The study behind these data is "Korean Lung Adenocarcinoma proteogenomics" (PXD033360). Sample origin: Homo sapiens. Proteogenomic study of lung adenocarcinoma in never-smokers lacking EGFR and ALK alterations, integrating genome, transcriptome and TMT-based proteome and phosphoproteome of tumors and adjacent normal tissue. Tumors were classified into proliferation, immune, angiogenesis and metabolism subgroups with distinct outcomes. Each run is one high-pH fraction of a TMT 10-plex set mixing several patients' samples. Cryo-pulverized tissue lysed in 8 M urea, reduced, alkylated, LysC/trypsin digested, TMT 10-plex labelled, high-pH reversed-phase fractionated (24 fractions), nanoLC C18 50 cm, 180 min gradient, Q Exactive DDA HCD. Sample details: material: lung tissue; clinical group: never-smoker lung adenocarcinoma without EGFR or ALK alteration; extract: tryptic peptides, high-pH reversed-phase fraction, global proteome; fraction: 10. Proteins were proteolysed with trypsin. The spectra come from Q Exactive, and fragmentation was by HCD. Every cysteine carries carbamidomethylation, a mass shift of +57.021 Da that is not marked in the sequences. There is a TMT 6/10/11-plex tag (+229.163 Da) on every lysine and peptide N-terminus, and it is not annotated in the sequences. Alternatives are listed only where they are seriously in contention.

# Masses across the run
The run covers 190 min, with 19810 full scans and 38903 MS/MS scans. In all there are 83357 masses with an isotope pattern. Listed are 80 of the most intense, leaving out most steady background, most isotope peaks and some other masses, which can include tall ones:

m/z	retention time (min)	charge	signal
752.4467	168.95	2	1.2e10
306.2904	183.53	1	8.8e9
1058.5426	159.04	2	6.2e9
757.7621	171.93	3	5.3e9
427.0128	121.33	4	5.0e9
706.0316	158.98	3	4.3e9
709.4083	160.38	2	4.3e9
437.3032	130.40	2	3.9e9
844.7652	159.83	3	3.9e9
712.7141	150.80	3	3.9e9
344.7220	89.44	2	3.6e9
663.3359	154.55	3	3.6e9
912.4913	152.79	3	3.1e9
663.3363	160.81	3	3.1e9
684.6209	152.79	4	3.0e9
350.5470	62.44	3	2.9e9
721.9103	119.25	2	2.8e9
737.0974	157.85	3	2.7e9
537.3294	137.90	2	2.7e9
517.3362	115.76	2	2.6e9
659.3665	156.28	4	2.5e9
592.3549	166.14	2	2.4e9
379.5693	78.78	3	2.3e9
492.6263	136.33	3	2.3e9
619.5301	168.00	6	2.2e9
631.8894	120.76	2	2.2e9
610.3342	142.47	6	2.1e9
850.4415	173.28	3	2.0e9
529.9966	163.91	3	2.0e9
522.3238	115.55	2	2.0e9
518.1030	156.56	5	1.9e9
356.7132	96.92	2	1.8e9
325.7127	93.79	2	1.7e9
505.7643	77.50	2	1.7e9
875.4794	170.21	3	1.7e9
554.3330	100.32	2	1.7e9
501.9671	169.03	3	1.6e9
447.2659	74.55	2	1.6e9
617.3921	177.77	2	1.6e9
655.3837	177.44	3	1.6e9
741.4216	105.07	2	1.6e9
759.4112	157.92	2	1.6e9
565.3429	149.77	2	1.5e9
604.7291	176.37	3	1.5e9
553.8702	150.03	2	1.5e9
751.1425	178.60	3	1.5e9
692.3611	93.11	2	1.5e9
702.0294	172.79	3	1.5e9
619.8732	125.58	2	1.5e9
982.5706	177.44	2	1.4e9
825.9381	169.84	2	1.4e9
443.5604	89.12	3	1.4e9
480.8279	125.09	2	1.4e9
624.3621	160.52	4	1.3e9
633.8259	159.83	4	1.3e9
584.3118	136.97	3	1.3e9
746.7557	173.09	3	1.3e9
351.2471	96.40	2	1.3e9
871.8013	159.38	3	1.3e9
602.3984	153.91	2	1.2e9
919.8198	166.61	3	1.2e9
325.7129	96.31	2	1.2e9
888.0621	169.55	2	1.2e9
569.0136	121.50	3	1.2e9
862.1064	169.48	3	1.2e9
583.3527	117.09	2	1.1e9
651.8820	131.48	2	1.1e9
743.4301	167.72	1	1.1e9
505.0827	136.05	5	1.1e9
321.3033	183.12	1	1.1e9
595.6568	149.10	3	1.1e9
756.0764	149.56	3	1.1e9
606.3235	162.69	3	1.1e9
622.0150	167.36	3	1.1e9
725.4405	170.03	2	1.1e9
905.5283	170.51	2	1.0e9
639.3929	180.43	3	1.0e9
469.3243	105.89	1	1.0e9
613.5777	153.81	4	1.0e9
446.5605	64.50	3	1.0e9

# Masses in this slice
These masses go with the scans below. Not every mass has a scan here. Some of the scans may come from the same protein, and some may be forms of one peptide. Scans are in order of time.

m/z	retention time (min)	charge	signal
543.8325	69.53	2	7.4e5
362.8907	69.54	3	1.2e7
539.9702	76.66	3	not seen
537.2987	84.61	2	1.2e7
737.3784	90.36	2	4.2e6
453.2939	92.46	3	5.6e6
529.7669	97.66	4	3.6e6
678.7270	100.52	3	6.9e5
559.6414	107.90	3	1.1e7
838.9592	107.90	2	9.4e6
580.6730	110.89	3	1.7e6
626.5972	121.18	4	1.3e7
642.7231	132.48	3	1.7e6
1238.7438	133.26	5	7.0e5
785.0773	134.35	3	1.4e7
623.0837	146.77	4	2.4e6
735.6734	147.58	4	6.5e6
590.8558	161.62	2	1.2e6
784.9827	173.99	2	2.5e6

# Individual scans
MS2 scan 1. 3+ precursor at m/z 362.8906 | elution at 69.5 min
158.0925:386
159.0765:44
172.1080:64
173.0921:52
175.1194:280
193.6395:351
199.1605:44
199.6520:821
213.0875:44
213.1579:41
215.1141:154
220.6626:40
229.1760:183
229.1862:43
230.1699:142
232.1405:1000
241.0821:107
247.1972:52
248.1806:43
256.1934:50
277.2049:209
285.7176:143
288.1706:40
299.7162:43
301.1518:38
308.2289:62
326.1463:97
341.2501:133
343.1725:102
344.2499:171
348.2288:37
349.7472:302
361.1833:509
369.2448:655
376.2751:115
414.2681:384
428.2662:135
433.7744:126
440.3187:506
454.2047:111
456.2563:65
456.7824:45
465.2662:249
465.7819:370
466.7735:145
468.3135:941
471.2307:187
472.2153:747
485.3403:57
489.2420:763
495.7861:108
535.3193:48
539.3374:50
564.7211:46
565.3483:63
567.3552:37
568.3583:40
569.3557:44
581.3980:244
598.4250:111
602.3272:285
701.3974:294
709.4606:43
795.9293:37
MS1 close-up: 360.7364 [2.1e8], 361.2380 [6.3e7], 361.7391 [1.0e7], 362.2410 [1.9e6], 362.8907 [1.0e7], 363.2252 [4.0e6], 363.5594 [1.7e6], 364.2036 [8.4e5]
Matched peaks: y_1+ (175.1194) | y_2+ (232.1405) | y_3+ (361.1833) | y_4+ (489.2420) | y_5+ (602.3272) | y_6+ (701.3974) | b_1++ (193.6395) | b_2+ (485.3403) | b_3+ (598.4250) | b_3++ (299.7162) | b_5++ (428.2662) | b_6++ (456.7824) | y_1-NH3+ (158.0925) | y_2-NH3+ (215.1141) | y_3-H2O+ (343.1725) | y_4-H2O+ (471.2307) | y_4-NH3+ (472.2153) | b_2-NH3+ (468.3135) | b_3-NH3+ (581.3980) | b_4-NH3+ (709.4606) | internal VI (213.1579) | whole tag (230.1699)
Likeliest peptide: RVIQEGR, 99%
Source protein: AH receptor-interacting protein (AIP, O00170)

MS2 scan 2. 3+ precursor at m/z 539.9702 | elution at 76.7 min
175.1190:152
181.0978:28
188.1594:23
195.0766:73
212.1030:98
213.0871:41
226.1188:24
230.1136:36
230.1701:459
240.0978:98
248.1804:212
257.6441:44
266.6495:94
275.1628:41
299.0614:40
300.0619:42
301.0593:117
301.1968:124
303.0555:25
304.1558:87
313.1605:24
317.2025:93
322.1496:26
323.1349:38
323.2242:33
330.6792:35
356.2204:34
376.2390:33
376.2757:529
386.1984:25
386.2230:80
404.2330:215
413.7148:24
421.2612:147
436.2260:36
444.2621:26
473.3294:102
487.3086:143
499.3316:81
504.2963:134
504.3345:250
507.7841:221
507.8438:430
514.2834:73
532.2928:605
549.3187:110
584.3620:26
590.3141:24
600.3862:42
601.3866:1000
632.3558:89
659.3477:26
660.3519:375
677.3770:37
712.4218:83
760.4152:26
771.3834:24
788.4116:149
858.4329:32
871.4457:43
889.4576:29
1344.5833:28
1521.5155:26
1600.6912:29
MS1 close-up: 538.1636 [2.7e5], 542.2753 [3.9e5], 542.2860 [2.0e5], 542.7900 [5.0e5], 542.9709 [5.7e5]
Matched peaks: y_1+ (376.2757) | y_2+ (504.3345) | y_3+ (601.3866) | y_3++ (301.1968) | b_1+ (317.2025) | b_2+ (404.2330) | b_3+ (532.2928) | b_4+ (660.3519) | b_5+ (788.4116) | b_6+ (889.4576) | y_2-NH3+ (487.3086) | y_3-NH3+ (584.3620) | y_4-NH3+ (712.4218) | b_2-H2O+ (386.2230) | b_3-H2O+ (514.2834) | b_5-NH3+ (771.3834) | b_6-H2O+ (871.4457) | a_2+ (376.2390) | a_3+ (504.2963) | a_4+ (632.3558) | a_5+ (760.4152) | internal QT-H2O (212.1030) | internal QP (226.1188) | internal QT (230.1136) | whole tag (230.1701)
Likeliest peptide: SSQQQTQPQK, 99%
Source protein: Cell division cycle and apoptosis regulator protein 1 (CCAR1, Q8IX12)

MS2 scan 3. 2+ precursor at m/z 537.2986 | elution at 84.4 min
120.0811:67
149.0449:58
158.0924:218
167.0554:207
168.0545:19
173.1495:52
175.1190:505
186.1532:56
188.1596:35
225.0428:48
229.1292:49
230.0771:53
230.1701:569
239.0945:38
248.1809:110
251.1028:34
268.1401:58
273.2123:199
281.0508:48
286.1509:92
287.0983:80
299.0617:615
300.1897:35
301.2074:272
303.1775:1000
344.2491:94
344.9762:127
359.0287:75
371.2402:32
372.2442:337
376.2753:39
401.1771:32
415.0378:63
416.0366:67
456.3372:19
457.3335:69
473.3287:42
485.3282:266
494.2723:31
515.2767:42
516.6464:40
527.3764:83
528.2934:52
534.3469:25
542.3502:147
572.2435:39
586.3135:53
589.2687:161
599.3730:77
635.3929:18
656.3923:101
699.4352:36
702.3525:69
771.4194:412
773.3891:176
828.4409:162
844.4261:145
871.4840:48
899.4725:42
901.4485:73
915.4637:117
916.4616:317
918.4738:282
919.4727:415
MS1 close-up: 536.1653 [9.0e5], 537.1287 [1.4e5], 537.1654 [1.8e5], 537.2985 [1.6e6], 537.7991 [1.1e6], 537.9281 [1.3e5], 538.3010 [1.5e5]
Matched peaks: y_1+ (175.1190) | y_3+ (303.1775) | y_7+ (589.2687) | y_8+ (702.3525) | y_9+ (773.3891) | b_1+ (301.2074) | b_2+ (372.2442) | b_3+ (485.3282) | b_4+ (542.3502) | b_5+ (599.3730) | b_6+ (656.3923) | b_7+ (771.4194) | b_8+ (828.4409) | b_9+ (899.4725) | y_1-NH3+ (158.0924) | y_2-NH3+ (229.1292) | y_3-NH3+ (286.1509) | y_4-NH3+ (401.1771) | y_7-NH3+ (572.2435) | a_1+ (273.2123) | a_2+ (344.2491) | a_3+ (457.3335) | a_9+ (871.4840) | precursor-H2O++ (528.2934) | internal GGD (230.0771) | internal GGGD (287.0983) | whole tag (230.1701)
Likeliest peptide: AALGGGDGAR, 99%
Source protein: Transmembrane protein 119 (TMEM119, Q4V9L6)

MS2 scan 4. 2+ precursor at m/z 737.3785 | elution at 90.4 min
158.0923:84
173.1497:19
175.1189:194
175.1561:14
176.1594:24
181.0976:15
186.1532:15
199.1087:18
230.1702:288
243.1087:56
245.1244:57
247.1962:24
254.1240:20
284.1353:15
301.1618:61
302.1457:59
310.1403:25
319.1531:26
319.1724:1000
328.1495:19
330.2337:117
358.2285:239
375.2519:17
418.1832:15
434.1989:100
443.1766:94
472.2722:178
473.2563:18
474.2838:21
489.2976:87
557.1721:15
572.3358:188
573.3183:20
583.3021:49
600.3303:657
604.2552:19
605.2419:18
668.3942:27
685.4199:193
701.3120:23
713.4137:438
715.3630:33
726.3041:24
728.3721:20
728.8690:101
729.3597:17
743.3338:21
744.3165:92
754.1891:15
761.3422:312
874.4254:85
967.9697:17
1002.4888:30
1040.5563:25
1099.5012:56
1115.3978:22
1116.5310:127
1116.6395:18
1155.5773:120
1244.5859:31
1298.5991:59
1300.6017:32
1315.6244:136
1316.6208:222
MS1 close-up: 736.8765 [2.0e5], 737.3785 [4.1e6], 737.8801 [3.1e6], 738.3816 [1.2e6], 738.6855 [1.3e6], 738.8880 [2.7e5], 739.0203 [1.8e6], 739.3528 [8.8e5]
Matched peaks: y_1+ (175.1189) | y_3+ (319.1724) | y_4+ (434.1989) | y_7+ (761.3422) | y_8+ (874.4254) | y_9+ (1002.4888) | y_10+ (1116.5310) | b_1+ (358.2285) | b_2+ (472.2722) | b_3+ (600.3303) | b_4+ (713.4137) | b_7+ (1040.5563) | b_8+ (1155.5773) | y_1-NH3+ (158.0923) | y_2-NH3+ (245.1244) | y_3-H2O+ (301.1618) | y_3-NH3+ (302.1457) | y_7-H2O+ (743.3338) | y_7-NH3+ (744.3165) | y_10-NH3+ (1099.5012) | b_3-NH3+ (583.3021) | a_1+ (330.2337) | a_3+ (572.3358) | a_4+ (685.4199) | precursor-H2O++ (728.3721) | precursor-NH3++ (728.8690) | internal PT-H2O (181.0976) | internal PT (199.1087) | internal NQ (243.1087) | internal PTE-H2O (310.1403) | internal PTE (328.1495) | internal PTED (443.1766) | whole tag (230.1702)
Likeliest peptide: QNQIPTEDGSR, 99%
Source protein: Actin-histidine N-methyltransferase (SETD3, Q86TU7)

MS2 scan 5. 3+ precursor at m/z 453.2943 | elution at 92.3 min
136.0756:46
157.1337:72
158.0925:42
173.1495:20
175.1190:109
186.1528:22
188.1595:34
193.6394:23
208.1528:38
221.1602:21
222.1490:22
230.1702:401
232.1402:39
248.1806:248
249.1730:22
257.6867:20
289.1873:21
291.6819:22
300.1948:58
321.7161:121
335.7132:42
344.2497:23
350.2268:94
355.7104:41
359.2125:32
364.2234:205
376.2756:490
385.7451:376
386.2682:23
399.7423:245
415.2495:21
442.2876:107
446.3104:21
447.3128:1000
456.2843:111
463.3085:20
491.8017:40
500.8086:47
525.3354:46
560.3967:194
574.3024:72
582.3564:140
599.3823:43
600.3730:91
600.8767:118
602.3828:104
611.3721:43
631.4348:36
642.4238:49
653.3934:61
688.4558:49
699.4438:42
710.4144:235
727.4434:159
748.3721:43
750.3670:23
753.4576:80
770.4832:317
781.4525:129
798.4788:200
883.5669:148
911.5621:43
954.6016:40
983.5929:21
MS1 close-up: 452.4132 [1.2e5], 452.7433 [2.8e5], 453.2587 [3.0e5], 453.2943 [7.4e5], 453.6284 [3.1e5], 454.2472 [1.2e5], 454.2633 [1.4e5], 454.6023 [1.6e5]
Matched peaks: y_1+ (376.2756) | y_2+ (447.3128) | y_3+ (560.3967) | y_4+ (631.4348) | y_5+ (688.4558) | b_1+ (386.2682) | b_1++ (193.6394) | b_2++ (222.1490) | b_4+ (599.3823) | b_4++ (300.1948) | b_5++ (335.7132) | b_6+ (727.4434) | b_6++ (364.2234) | b_7+ (798.4788) | b_7++ (399.7423) | b_8+ (911.5621) | b_8++ (456.2843) | b_9++ (491.8017) | b_3-NH3+ (525.3354) | b_4-NH3+ (582.3564) | b_4-NH3++ (291.6819) | b_5-NH3+ (653.3934) | b_6-NH3+ (710.4144) | b_6-NH3++ (355.7104) | b_7-NH3+ (781.4525) | a_6+ (699.4438) | a_7+ (770.4832) | a_8+ (883.5669) | whole tag (230.1702)
Likeliest peptide: RGVGAGAIAK, 99%
Source protein: Vacuolar-sorting protein SNF8 (SNF8, Q96H20)

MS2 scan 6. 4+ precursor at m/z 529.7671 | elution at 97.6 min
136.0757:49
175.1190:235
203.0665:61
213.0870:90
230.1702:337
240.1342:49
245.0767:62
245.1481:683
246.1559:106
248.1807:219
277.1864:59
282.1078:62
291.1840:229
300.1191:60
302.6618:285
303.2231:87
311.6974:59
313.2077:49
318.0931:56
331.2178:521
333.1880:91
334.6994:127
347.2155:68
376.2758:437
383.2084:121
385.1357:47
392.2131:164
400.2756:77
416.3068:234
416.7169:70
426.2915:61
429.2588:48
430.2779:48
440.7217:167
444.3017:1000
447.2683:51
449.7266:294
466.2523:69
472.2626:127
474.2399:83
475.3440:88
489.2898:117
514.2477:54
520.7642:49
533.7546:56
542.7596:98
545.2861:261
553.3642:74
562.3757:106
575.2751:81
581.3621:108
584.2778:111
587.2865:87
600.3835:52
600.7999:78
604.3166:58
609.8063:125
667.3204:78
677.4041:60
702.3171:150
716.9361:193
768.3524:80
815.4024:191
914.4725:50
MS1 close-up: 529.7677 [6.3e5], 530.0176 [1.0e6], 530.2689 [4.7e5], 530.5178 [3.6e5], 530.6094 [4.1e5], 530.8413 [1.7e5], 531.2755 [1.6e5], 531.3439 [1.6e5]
Matched peaks: y_1+ (175.1190) | y_2+ (246.1559) | y_4+ (489.2898) | y_4++ (245.1481) | y_5+ (604.3166) | y_5++ (302.6618) | y_7++ (416.7169) | y_8++ (466.2523) | y_10++ (545.2861) | y_11++ (609.8063) | y_12++ (667.3204) | y_14++ (768.3524) | b_1+ (331.2178) | b_2+ (444.3017) | b_3+ (581.3621) | b_3++ (291.1840) | b_4++ (334.6994) | b_5++ (392.2131) | b_6++ (449.7266) | b_7++ (514.2477) | b_8++ (542.7596) | y_4-NH3+ (472.2626) | y_5-NH3+ (587.2865) | y_6-NH3+ (702.3171) | y_7-NH3+ (815.4024) | y_8-NH3+ (914.4725) | y_11-H2O++ (600.7999) | b_2-H2O+ (426.2915) | b_5-H2O++ (383.2084) | b_6-H2O++ (440.7217) | b_8-H2O++ (533.7546) | b_9-H2O++ (584.2778) | a_1+ (303.2231) | a_2+ (416.3068) | a_3+ (553.3642) | internal SD (203.0665) | internal DE (245.0767) | internal SDD (318.0931) | whole tag (230.1702)
Likeliest peptide: TLHSDDEGTVLDDSRAR, 99%
Source protein: AH receptor-interacting protein (AIP, O00170)

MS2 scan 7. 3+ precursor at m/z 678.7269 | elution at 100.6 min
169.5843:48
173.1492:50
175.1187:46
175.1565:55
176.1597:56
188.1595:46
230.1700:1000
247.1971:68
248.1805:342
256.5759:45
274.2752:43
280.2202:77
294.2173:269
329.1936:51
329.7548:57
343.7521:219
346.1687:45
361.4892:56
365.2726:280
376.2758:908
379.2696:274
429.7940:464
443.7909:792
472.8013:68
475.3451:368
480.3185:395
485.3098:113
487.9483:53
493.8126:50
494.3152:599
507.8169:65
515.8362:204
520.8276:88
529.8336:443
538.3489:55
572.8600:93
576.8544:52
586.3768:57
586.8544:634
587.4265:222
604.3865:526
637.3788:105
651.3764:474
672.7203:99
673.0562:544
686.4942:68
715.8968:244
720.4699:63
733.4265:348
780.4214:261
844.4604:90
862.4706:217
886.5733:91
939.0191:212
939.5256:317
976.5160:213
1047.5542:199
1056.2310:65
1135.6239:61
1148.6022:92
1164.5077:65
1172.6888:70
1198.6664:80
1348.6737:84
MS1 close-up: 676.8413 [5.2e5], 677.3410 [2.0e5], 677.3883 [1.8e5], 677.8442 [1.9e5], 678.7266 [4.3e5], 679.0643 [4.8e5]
Matched peaks: y_1+ (376.2758) | y_2+ (475.3451) | y_3+ (604.3865) | y_4+ (733.4265) | y_5+ (862.4706) | y_6+ (976.5160) | y_7+ (1047.5542) | y_8+ (1148.6022) | y_10+ (1348.6737) | b_1+ (587.4265) | b_1++ (294.2173) | b_2+ (686.4942) | b_2++ (343.7521) | b_3++ (379.2696) | b_4+ (886.5733) | b_4++ (443.7909) | b_5++ (494.3152) | b_6++ (529.8336) | b_7++ (586.8544) | b_8++ (651.3764) | b_9++ (715.8968) | b_10++ (780.4214) | y_3-H2O+ (586.3768) | y_5-H2O+ (844.4604) | b_5-H2O++ (485.3098) | b_6-H2O++ (520.8276) | precursor-H2O+++ (672.7203) | precursor-NH3+++ (673.0562) | whole tag (230.1700)
Likeliest peptide: KVAETANEEEVK, 99%
Source protein: ATP-binding cassette sub-family E member 1 (ABCE1, P61221)

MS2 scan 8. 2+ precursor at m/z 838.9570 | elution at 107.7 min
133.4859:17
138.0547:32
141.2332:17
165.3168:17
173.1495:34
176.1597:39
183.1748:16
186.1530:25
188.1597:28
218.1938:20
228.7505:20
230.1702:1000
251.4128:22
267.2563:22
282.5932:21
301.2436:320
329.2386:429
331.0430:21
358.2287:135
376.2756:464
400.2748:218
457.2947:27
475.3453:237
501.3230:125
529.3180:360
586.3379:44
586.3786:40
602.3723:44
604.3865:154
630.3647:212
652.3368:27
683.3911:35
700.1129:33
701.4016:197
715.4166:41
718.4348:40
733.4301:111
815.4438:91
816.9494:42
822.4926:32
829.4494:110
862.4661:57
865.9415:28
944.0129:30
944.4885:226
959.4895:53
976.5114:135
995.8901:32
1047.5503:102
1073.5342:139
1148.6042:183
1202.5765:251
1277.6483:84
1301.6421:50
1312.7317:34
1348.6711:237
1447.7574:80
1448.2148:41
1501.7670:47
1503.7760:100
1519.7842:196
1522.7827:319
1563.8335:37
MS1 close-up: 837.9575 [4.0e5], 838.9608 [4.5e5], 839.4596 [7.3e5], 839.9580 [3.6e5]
Compared with scan 7, this peptide measures about 357.26 Da lighter. The peaks in common include scan 7's y_2+, y_3+, y_4+, y_5+, y_6+, y_7+, y_8+ and y_10+. Shifted by that mass: scan 7's b_2+ to 329.2386 (b_1+ here), b_4+ to 529.3180 (b_3+ here).
Matched peaks: y_1+ (376.2756) | y_2+ (475.3453) | y_3+ (604.3865) | y_4+ (733.4301) | y_5+ (862.4661) | y_6+ (976.5114) | y_7+ (1047.5503) | y_8+ (1148.6042) | y_9+ (1277.6483) | y_10+ (1348.6711) | b_1+ (329.2386) | b_2+ (400.2748) | b_3+ (529.3180) | b_4+ (630.3647) | b_5+ (701.4016) | b_6+ (815.4438) | b_7+ (944.4885) | b_8+ (1073.5342) | b_9+ (1202.5765) | b_10+ (1301.6421) | y_3-H2O+ (586.3786) | y_4-H2O+ (715.4166) | y_6-NH3+ (959.4895) | b_5-H2O+ (683.3911) | a_1+ (301.2436) | a_3+ (501.3230) | a_4+ (602.3723) | whole tag (230.1702)
Likeliest peptide: VAETANEEEVK, 99%
Source protein: ATP-binding cassette sub-family E member 1 (ABCE1, P61221)

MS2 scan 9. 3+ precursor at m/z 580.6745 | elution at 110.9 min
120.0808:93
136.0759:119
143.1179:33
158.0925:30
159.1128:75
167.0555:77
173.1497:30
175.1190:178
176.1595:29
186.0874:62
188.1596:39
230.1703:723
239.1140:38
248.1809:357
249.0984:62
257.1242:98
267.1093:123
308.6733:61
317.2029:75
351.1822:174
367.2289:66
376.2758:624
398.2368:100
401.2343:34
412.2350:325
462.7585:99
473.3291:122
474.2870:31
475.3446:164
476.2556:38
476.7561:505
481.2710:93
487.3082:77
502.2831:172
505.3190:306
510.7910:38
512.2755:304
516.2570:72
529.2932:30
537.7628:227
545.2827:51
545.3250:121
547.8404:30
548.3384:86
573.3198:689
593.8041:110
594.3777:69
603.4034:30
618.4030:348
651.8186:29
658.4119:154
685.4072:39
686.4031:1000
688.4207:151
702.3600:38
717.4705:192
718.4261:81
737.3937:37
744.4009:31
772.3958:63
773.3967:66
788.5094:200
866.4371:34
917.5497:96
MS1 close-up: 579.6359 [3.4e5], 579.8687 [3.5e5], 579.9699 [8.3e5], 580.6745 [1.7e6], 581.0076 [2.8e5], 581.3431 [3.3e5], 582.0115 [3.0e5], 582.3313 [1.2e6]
Matched peaks: y_1+ (376.2758) | y_2+ (505.3190) | y_3+ (618.4030) | y_4+ (717.4705) | y_5+ (788.5094) | y_6+ (917.5497) | b_2+ (401.2343) | b_3+ (502.2831) | b_4+ (573.3198) | b_5+ (686.4031) | b_6++ (412.2350) | b_7++ (476.7561) | b_8++ (512.2755) | y_2-H2O+ (487.3082) | a_3+ (474.2870) | a_4+ (545.3250) | a_5+ (658.4119) | internal HE-CO (239.1140) | internal HE-H2O (249.0984) | internal HE (267.1093) | whole tag (230.1703)
Likeliest peptide: GNTALHEAVIEK, 99%
Source protein: Ankyrin repeat domain-containing protein 27 (ANKRD27, Q96NW4)

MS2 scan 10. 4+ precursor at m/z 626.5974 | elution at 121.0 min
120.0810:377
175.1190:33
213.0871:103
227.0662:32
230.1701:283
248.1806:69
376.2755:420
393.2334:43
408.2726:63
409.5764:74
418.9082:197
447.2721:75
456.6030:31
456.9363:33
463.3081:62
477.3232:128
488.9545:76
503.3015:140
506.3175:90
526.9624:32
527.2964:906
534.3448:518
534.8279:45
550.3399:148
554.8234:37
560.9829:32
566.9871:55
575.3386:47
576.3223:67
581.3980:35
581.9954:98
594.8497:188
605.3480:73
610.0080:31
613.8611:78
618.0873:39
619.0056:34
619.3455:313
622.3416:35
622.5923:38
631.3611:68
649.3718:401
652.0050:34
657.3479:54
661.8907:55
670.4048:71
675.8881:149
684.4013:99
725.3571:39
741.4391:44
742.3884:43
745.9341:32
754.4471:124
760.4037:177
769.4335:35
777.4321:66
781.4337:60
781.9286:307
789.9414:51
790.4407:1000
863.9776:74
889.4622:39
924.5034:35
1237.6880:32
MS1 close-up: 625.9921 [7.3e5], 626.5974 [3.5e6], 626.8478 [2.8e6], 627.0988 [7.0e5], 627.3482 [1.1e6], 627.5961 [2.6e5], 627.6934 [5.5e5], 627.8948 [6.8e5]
Matched peaks: y_1+ (376.2755) | y_2+ (477.3232) | y_3+ (534.3448) | y_4+ (649.3718) | y_5+ (777.4321) | y_6+ (924.5034) | b_7++ (534.8279) | b_9+++ (418.9082) | b_10++ (684.4013) | b_10+++ (456.6030) | b_11+++ (488.9545) | b_12++ (790.4407) | b_12+++ (527.2964) | b_13++ (863.9776) | b_13+++ (576.3223) | b_14+++ (619.0056) | b_15+++ (657.3479) | y_4-H2O+ (631.3611) | y_5-NH3+ (760.4037) | b_3-NH3+ (581.3980) | b_8-NH3++ (554.8234) | b_9-NH3+ (1237.6880) | b_9-NH3++ (619.3455) | b_10-NH3++ (675.8881) | b_12-H2O++ (781.4337) | b_12-NH3++ (781.9286) | precursor-NH3++++ (622.3416) | internal PD (213.0871) | imm(F) (120.0810) | whole tag (230.1701) | b_10+++ 13C (456.9363) | precursor-NH3++++ 13C (622.5923)
Likeliest peptide: RVIQEGRGELPDFQDGTK, 99%
Source protein: AH receptor-interacting protein (AIP, O00170)

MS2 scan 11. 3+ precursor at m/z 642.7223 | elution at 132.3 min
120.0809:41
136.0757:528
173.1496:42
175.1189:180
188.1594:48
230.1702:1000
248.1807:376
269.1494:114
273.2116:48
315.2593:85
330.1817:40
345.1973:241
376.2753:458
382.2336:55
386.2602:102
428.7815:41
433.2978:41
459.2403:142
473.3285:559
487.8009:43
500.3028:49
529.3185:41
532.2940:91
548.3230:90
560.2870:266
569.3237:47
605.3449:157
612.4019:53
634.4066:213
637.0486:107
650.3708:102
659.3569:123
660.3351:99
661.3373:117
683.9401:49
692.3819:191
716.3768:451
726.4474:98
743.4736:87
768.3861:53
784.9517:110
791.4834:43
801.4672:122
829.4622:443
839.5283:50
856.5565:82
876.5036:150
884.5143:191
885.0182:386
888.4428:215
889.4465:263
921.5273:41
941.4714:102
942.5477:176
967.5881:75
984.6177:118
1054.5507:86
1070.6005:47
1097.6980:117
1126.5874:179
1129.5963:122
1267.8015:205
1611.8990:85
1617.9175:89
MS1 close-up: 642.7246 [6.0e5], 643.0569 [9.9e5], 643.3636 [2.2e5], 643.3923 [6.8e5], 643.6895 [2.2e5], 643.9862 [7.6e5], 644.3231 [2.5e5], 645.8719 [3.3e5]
Matched peaks: y_1+ (376.2753) | y_2+ (473.3285) | y_4+ (743.4736) | y_5+ (856.5565) | y_5++ (428.7815) | y_6+ (984.6177) | y_7+ (1097.6980) | y_9+ (1267.8015) | y_9++ (634.4066) | y_10++ (683.9401) | y_12++ (791.4834) | b_1+ (345.1973) | b_2+ (459.2403) | b_3+ (560.2870) | b_4+ (659.3569) | b_5+ (716.3768) | b_6+ (829.4622) | b_7+ (942.5477) | b_8+ (1070.6005) | y_3-NH3+ (612.4019) | y_4-NH3+ (726.4474) | y_5-NH3+ (839.5283) | y_6-NH3+ (967.5881) | a_3+ (532.2940) | a_6+ (801.4672) | precursor-NH3+++ (637.0486) | whole tag (230.1702)
Likeliest peptide: N(+0.98)NTVGLIQLNRPK, 99%
Source protein: Enoyl-CoA hydratase, mitochondrial (ECHS1, P30084)

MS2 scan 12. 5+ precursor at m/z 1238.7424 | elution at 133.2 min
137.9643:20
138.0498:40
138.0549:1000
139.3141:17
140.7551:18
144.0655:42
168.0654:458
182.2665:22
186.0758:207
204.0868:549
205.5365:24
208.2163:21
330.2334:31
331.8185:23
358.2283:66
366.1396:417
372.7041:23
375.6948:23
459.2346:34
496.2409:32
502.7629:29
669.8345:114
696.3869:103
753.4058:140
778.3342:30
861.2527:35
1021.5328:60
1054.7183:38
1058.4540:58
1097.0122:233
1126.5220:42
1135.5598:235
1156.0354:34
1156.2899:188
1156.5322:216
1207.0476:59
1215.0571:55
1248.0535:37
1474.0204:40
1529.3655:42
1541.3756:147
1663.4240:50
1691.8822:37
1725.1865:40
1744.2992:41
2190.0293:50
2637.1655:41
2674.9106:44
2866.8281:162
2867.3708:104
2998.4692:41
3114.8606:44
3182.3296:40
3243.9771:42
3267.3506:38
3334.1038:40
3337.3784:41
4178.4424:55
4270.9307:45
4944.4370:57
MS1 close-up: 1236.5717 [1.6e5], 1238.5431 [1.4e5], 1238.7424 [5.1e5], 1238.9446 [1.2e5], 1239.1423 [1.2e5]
Matched peaks: no assignments
Likeliest peptide: unassigned

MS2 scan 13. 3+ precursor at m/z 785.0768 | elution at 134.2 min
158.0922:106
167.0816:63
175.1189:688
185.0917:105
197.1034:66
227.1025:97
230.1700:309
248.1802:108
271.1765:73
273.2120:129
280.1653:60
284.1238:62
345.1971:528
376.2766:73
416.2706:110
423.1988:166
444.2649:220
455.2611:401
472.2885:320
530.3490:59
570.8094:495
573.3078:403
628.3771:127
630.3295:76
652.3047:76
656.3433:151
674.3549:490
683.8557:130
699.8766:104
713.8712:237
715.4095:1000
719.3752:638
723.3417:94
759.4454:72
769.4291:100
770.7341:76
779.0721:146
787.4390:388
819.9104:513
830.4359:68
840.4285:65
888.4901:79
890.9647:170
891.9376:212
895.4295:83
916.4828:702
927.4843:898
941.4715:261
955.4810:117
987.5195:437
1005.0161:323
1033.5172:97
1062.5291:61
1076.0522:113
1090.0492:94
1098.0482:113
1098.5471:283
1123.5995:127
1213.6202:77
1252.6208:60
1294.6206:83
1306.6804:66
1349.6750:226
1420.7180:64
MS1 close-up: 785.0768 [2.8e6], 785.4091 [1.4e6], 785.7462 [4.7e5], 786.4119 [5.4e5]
Matched peaks: y_1+ (175.1189) | y_4+ (472.2885) | y_6+ (628.3771) | y_7+ (715.4095) | y_8+ (830.4359) | y_9+ (927.4843) | y_11++ (570.8094) | y_13++ (683.8557) | y_14++ (719.3752) | y_17++ (890.9647) | y_18++ (955.4810) | y_19++ (1005.0161) | b_1+ (345.1971) | b_2+ (444.2649) | b_3+ (573.3078) | b_4+ (674.3549) | b_5+ (787.4390) | b_6+ (916.4828) | b_7+ (987.5195) | b_9+ (1213.6202) | b_11++ (713.8712) | b_13++ (819.9104) | b_15++ (891.9376) | b_16++ (941.4715) | b_18++ (1033.5172) | b_19++ (1090.0492) | y_1-NH3+ (158.0922) | y_2-NH3+ (271.1765) | y_4-NH3+ (455.2611) | y_13-NH3+ (1349.6750) | y_14-NH3+ (1420.7180) | b_4-H2O+ (656.3433) | b_5-H2O+ (769.4291) | b_10-H2O+ (1252.6208) | a_2+ (416.2706) | a_5+ (759.4454) | a_6+ (888.4901) | precursor-H2O+++ (779.0721) | internal PS-H2O (167.0816) | internal PS (185.0917) | internal PE (227.1025) | internal PEG (284.1238) | internal PEGRPD (652.3047) | whole tag (230.1700)
Likeliest peptide: DVETLEAPEGRPDSGVPSLR, 99%
Source protein: Immunity-related GTPase family Q protein (IRGQ, Q8WZA9)

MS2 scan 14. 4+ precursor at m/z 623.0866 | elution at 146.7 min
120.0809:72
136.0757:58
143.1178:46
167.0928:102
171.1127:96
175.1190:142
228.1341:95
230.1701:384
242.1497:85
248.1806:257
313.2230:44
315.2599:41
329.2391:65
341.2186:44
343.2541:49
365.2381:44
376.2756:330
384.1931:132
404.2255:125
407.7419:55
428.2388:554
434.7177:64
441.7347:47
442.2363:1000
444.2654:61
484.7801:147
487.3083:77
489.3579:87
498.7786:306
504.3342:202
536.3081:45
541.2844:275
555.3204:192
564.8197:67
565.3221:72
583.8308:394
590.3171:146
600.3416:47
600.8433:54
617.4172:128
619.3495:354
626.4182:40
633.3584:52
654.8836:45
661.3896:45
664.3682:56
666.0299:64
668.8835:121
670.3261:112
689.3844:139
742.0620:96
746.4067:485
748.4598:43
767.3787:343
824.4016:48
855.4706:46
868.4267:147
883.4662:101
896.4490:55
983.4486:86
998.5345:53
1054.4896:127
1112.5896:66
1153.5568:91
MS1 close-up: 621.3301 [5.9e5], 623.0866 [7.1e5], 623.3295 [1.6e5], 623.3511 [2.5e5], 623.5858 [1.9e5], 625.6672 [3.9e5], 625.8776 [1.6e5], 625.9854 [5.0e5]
Matched peaks: y_1+ (175.1190) | y_3+ (404.2255) | y_4+ (541.2844) | y_5+ (670.3261) | y_6+ (767.3787) | y_6++ (384.1931) | y_7+ (868.4267) | y_7++ (434.7177) | y_8+ (983.4486) | y_9+ (1054.4896) | y_10+ (1153.5568) | b_1+ (329.2391) | b_3+ (590.3171) | b_4+ (689.3844) | b_5+ (746.4067) | b_6+ (883.4662) | b_6++ (442.2363) | b_7++ (498.7786) | b_8++ (555.3204) | b_9++ (583.8308) | b_10++ (619.3495) | b_11++ (668.8835) | a_4+ (661.3896) | a_6+ (855.4706) | internal IG-CO (143.1178) | internal IG (171.1127) | internal GAV (228.1341) | internal IGA (242.1497) | internal IGAV (341.2186) | whole tag (230.1701)
Likeliest peptide: VTCVGHIIGAVVADTPEHTQR, 99%
Source protein: Xanthine dehydrogenase/oxidase (XDH, P47989)

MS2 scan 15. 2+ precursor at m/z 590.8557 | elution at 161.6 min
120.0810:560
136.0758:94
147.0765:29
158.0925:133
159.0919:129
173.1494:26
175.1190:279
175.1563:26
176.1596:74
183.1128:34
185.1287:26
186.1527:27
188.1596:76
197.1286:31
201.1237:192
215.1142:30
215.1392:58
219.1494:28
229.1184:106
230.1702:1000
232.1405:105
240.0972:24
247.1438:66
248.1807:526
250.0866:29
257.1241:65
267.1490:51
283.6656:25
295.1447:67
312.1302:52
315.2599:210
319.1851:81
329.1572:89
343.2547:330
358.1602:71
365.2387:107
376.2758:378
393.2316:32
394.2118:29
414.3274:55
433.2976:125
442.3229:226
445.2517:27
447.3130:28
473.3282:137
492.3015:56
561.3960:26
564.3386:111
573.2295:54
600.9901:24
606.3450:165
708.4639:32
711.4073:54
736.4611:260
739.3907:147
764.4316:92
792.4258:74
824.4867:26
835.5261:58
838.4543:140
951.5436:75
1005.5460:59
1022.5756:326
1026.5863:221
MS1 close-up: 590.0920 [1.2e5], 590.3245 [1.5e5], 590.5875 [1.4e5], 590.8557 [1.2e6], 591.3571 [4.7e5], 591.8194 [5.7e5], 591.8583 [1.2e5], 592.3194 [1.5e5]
Matched peaks: y_1+ (175.1190) | y_2+ (232.1405) | y_4+ (445.2517) | y_6+ (739.3907) | y_7+ (838.4543) | b_1+ (343.2547) | b_2+ (442.3229) | b_4+ (736.4611) | b_5+ (835.5261) | y_1-NH3+ (158.0925) | y_2-NH3+ (215.1142) | y_3-NH3+ (329.1572) | a_1+ (315.2599) | a_2+ (414.3274) | a_3+ (561.3960) | a_4+ (708.4639) | internal VFF (394.2118) | imm(F) (120.0810) | whole tag (230.1702)
Likeliest peptide: LVFFVNGR, 99%
Source protein: Xanthine dehydrogenase/oxidase (XDH, P47989)

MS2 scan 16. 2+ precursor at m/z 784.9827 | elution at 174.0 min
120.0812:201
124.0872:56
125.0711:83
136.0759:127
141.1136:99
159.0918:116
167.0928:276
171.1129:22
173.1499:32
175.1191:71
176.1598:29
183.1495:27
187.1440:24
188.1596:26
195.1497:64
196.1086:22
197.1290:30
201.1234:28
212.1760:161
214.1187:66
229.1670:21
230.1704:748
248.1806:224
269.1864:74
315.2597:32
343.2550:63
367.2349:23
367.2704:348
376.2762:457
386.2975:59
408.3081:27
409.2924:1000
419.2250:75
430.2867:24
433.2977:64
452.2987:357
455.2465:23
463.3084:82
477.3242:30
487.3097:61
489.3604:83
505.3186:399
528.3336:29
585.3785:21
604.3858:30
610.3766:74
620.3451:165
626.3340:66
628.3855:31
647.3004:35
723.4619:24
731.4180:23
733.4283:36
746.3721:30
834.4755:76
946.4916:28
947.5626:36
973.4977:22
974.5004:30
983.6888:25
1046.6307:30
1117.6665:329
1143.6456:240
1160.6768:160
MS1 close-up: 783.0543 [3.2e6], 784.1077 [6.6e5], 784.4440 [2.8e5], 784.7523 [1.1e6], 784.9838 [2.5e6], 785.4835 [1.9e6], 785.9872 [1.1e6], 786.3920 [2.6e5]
Matched peaks: no assignments
Likeliest peptide: no confident match

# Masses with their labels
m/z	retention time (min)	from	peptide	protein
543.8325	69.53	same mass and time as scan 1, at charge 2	RVIQEGR	AIP
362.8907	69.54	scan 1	RVIQEGR	AIP
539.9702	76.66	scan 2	SSQQQTQPQK	CCAR1
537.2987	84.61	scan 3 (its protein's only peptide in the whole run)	AALGGGDGAR	TMEM119 (rests on one peptide)
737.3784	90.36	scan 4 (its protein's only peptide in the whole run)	QNQIPTEDGSR	SETD3 (rests on one peptide)
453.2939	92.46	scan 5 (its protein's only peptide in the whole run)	RGVGAGAIAK	SNF8 (rests on one peptide)
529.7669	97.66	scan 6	TLHSDDEGTVLDDSRAR	AIP
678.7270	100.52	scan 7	KVAETANEEEVK	ABCE1
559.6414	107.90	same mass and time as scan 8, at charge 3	VAETANEEEVK	ABCE1
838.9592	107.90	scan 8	VAETANEEEVK	ABCE1
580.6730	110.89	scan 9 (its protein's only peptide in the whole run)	GNTALHEAVIEK	ANKRD27 (rests on one peptide)
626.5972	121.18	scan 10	RVIQEGRGELPDFQDGTK	AIP
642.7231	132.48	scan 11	N(+0.98)NTVGLIQLNRPK	ECHS1
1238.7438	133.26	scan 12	unlabelled	-
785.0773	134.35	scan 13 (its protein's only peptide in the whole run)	DVETLEAPEGRPDSGVPSLR	IRGQ (rests on one peptide)
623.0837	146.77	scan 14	VTCVGHIIGAVVADTPEHTQR	XDH
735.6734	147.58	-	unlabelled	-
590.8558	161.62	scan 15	LVFFVNGR	XDH
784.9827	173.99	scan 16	unlabelled	-

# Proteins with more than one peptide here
- Scans 1, 6 and 10: 3 peptides of AH receptor-interacting protein (AIP, O00170). These scans cover residues 16-33 and 40-56 of its 330 residues.
- Scans 7 and 8: 2 peptides of ATP-binding cassette sub-family E member 1 (ABCE1, P61221). These scans cover residues 332-343 of its 599 residues.
- Scans 14 and 15: 2 peptides of Xanthine dehydrogenase/oxidase (XDH, P47989). These scans cover residues 6-13 and 661-681 of its 1333 residues.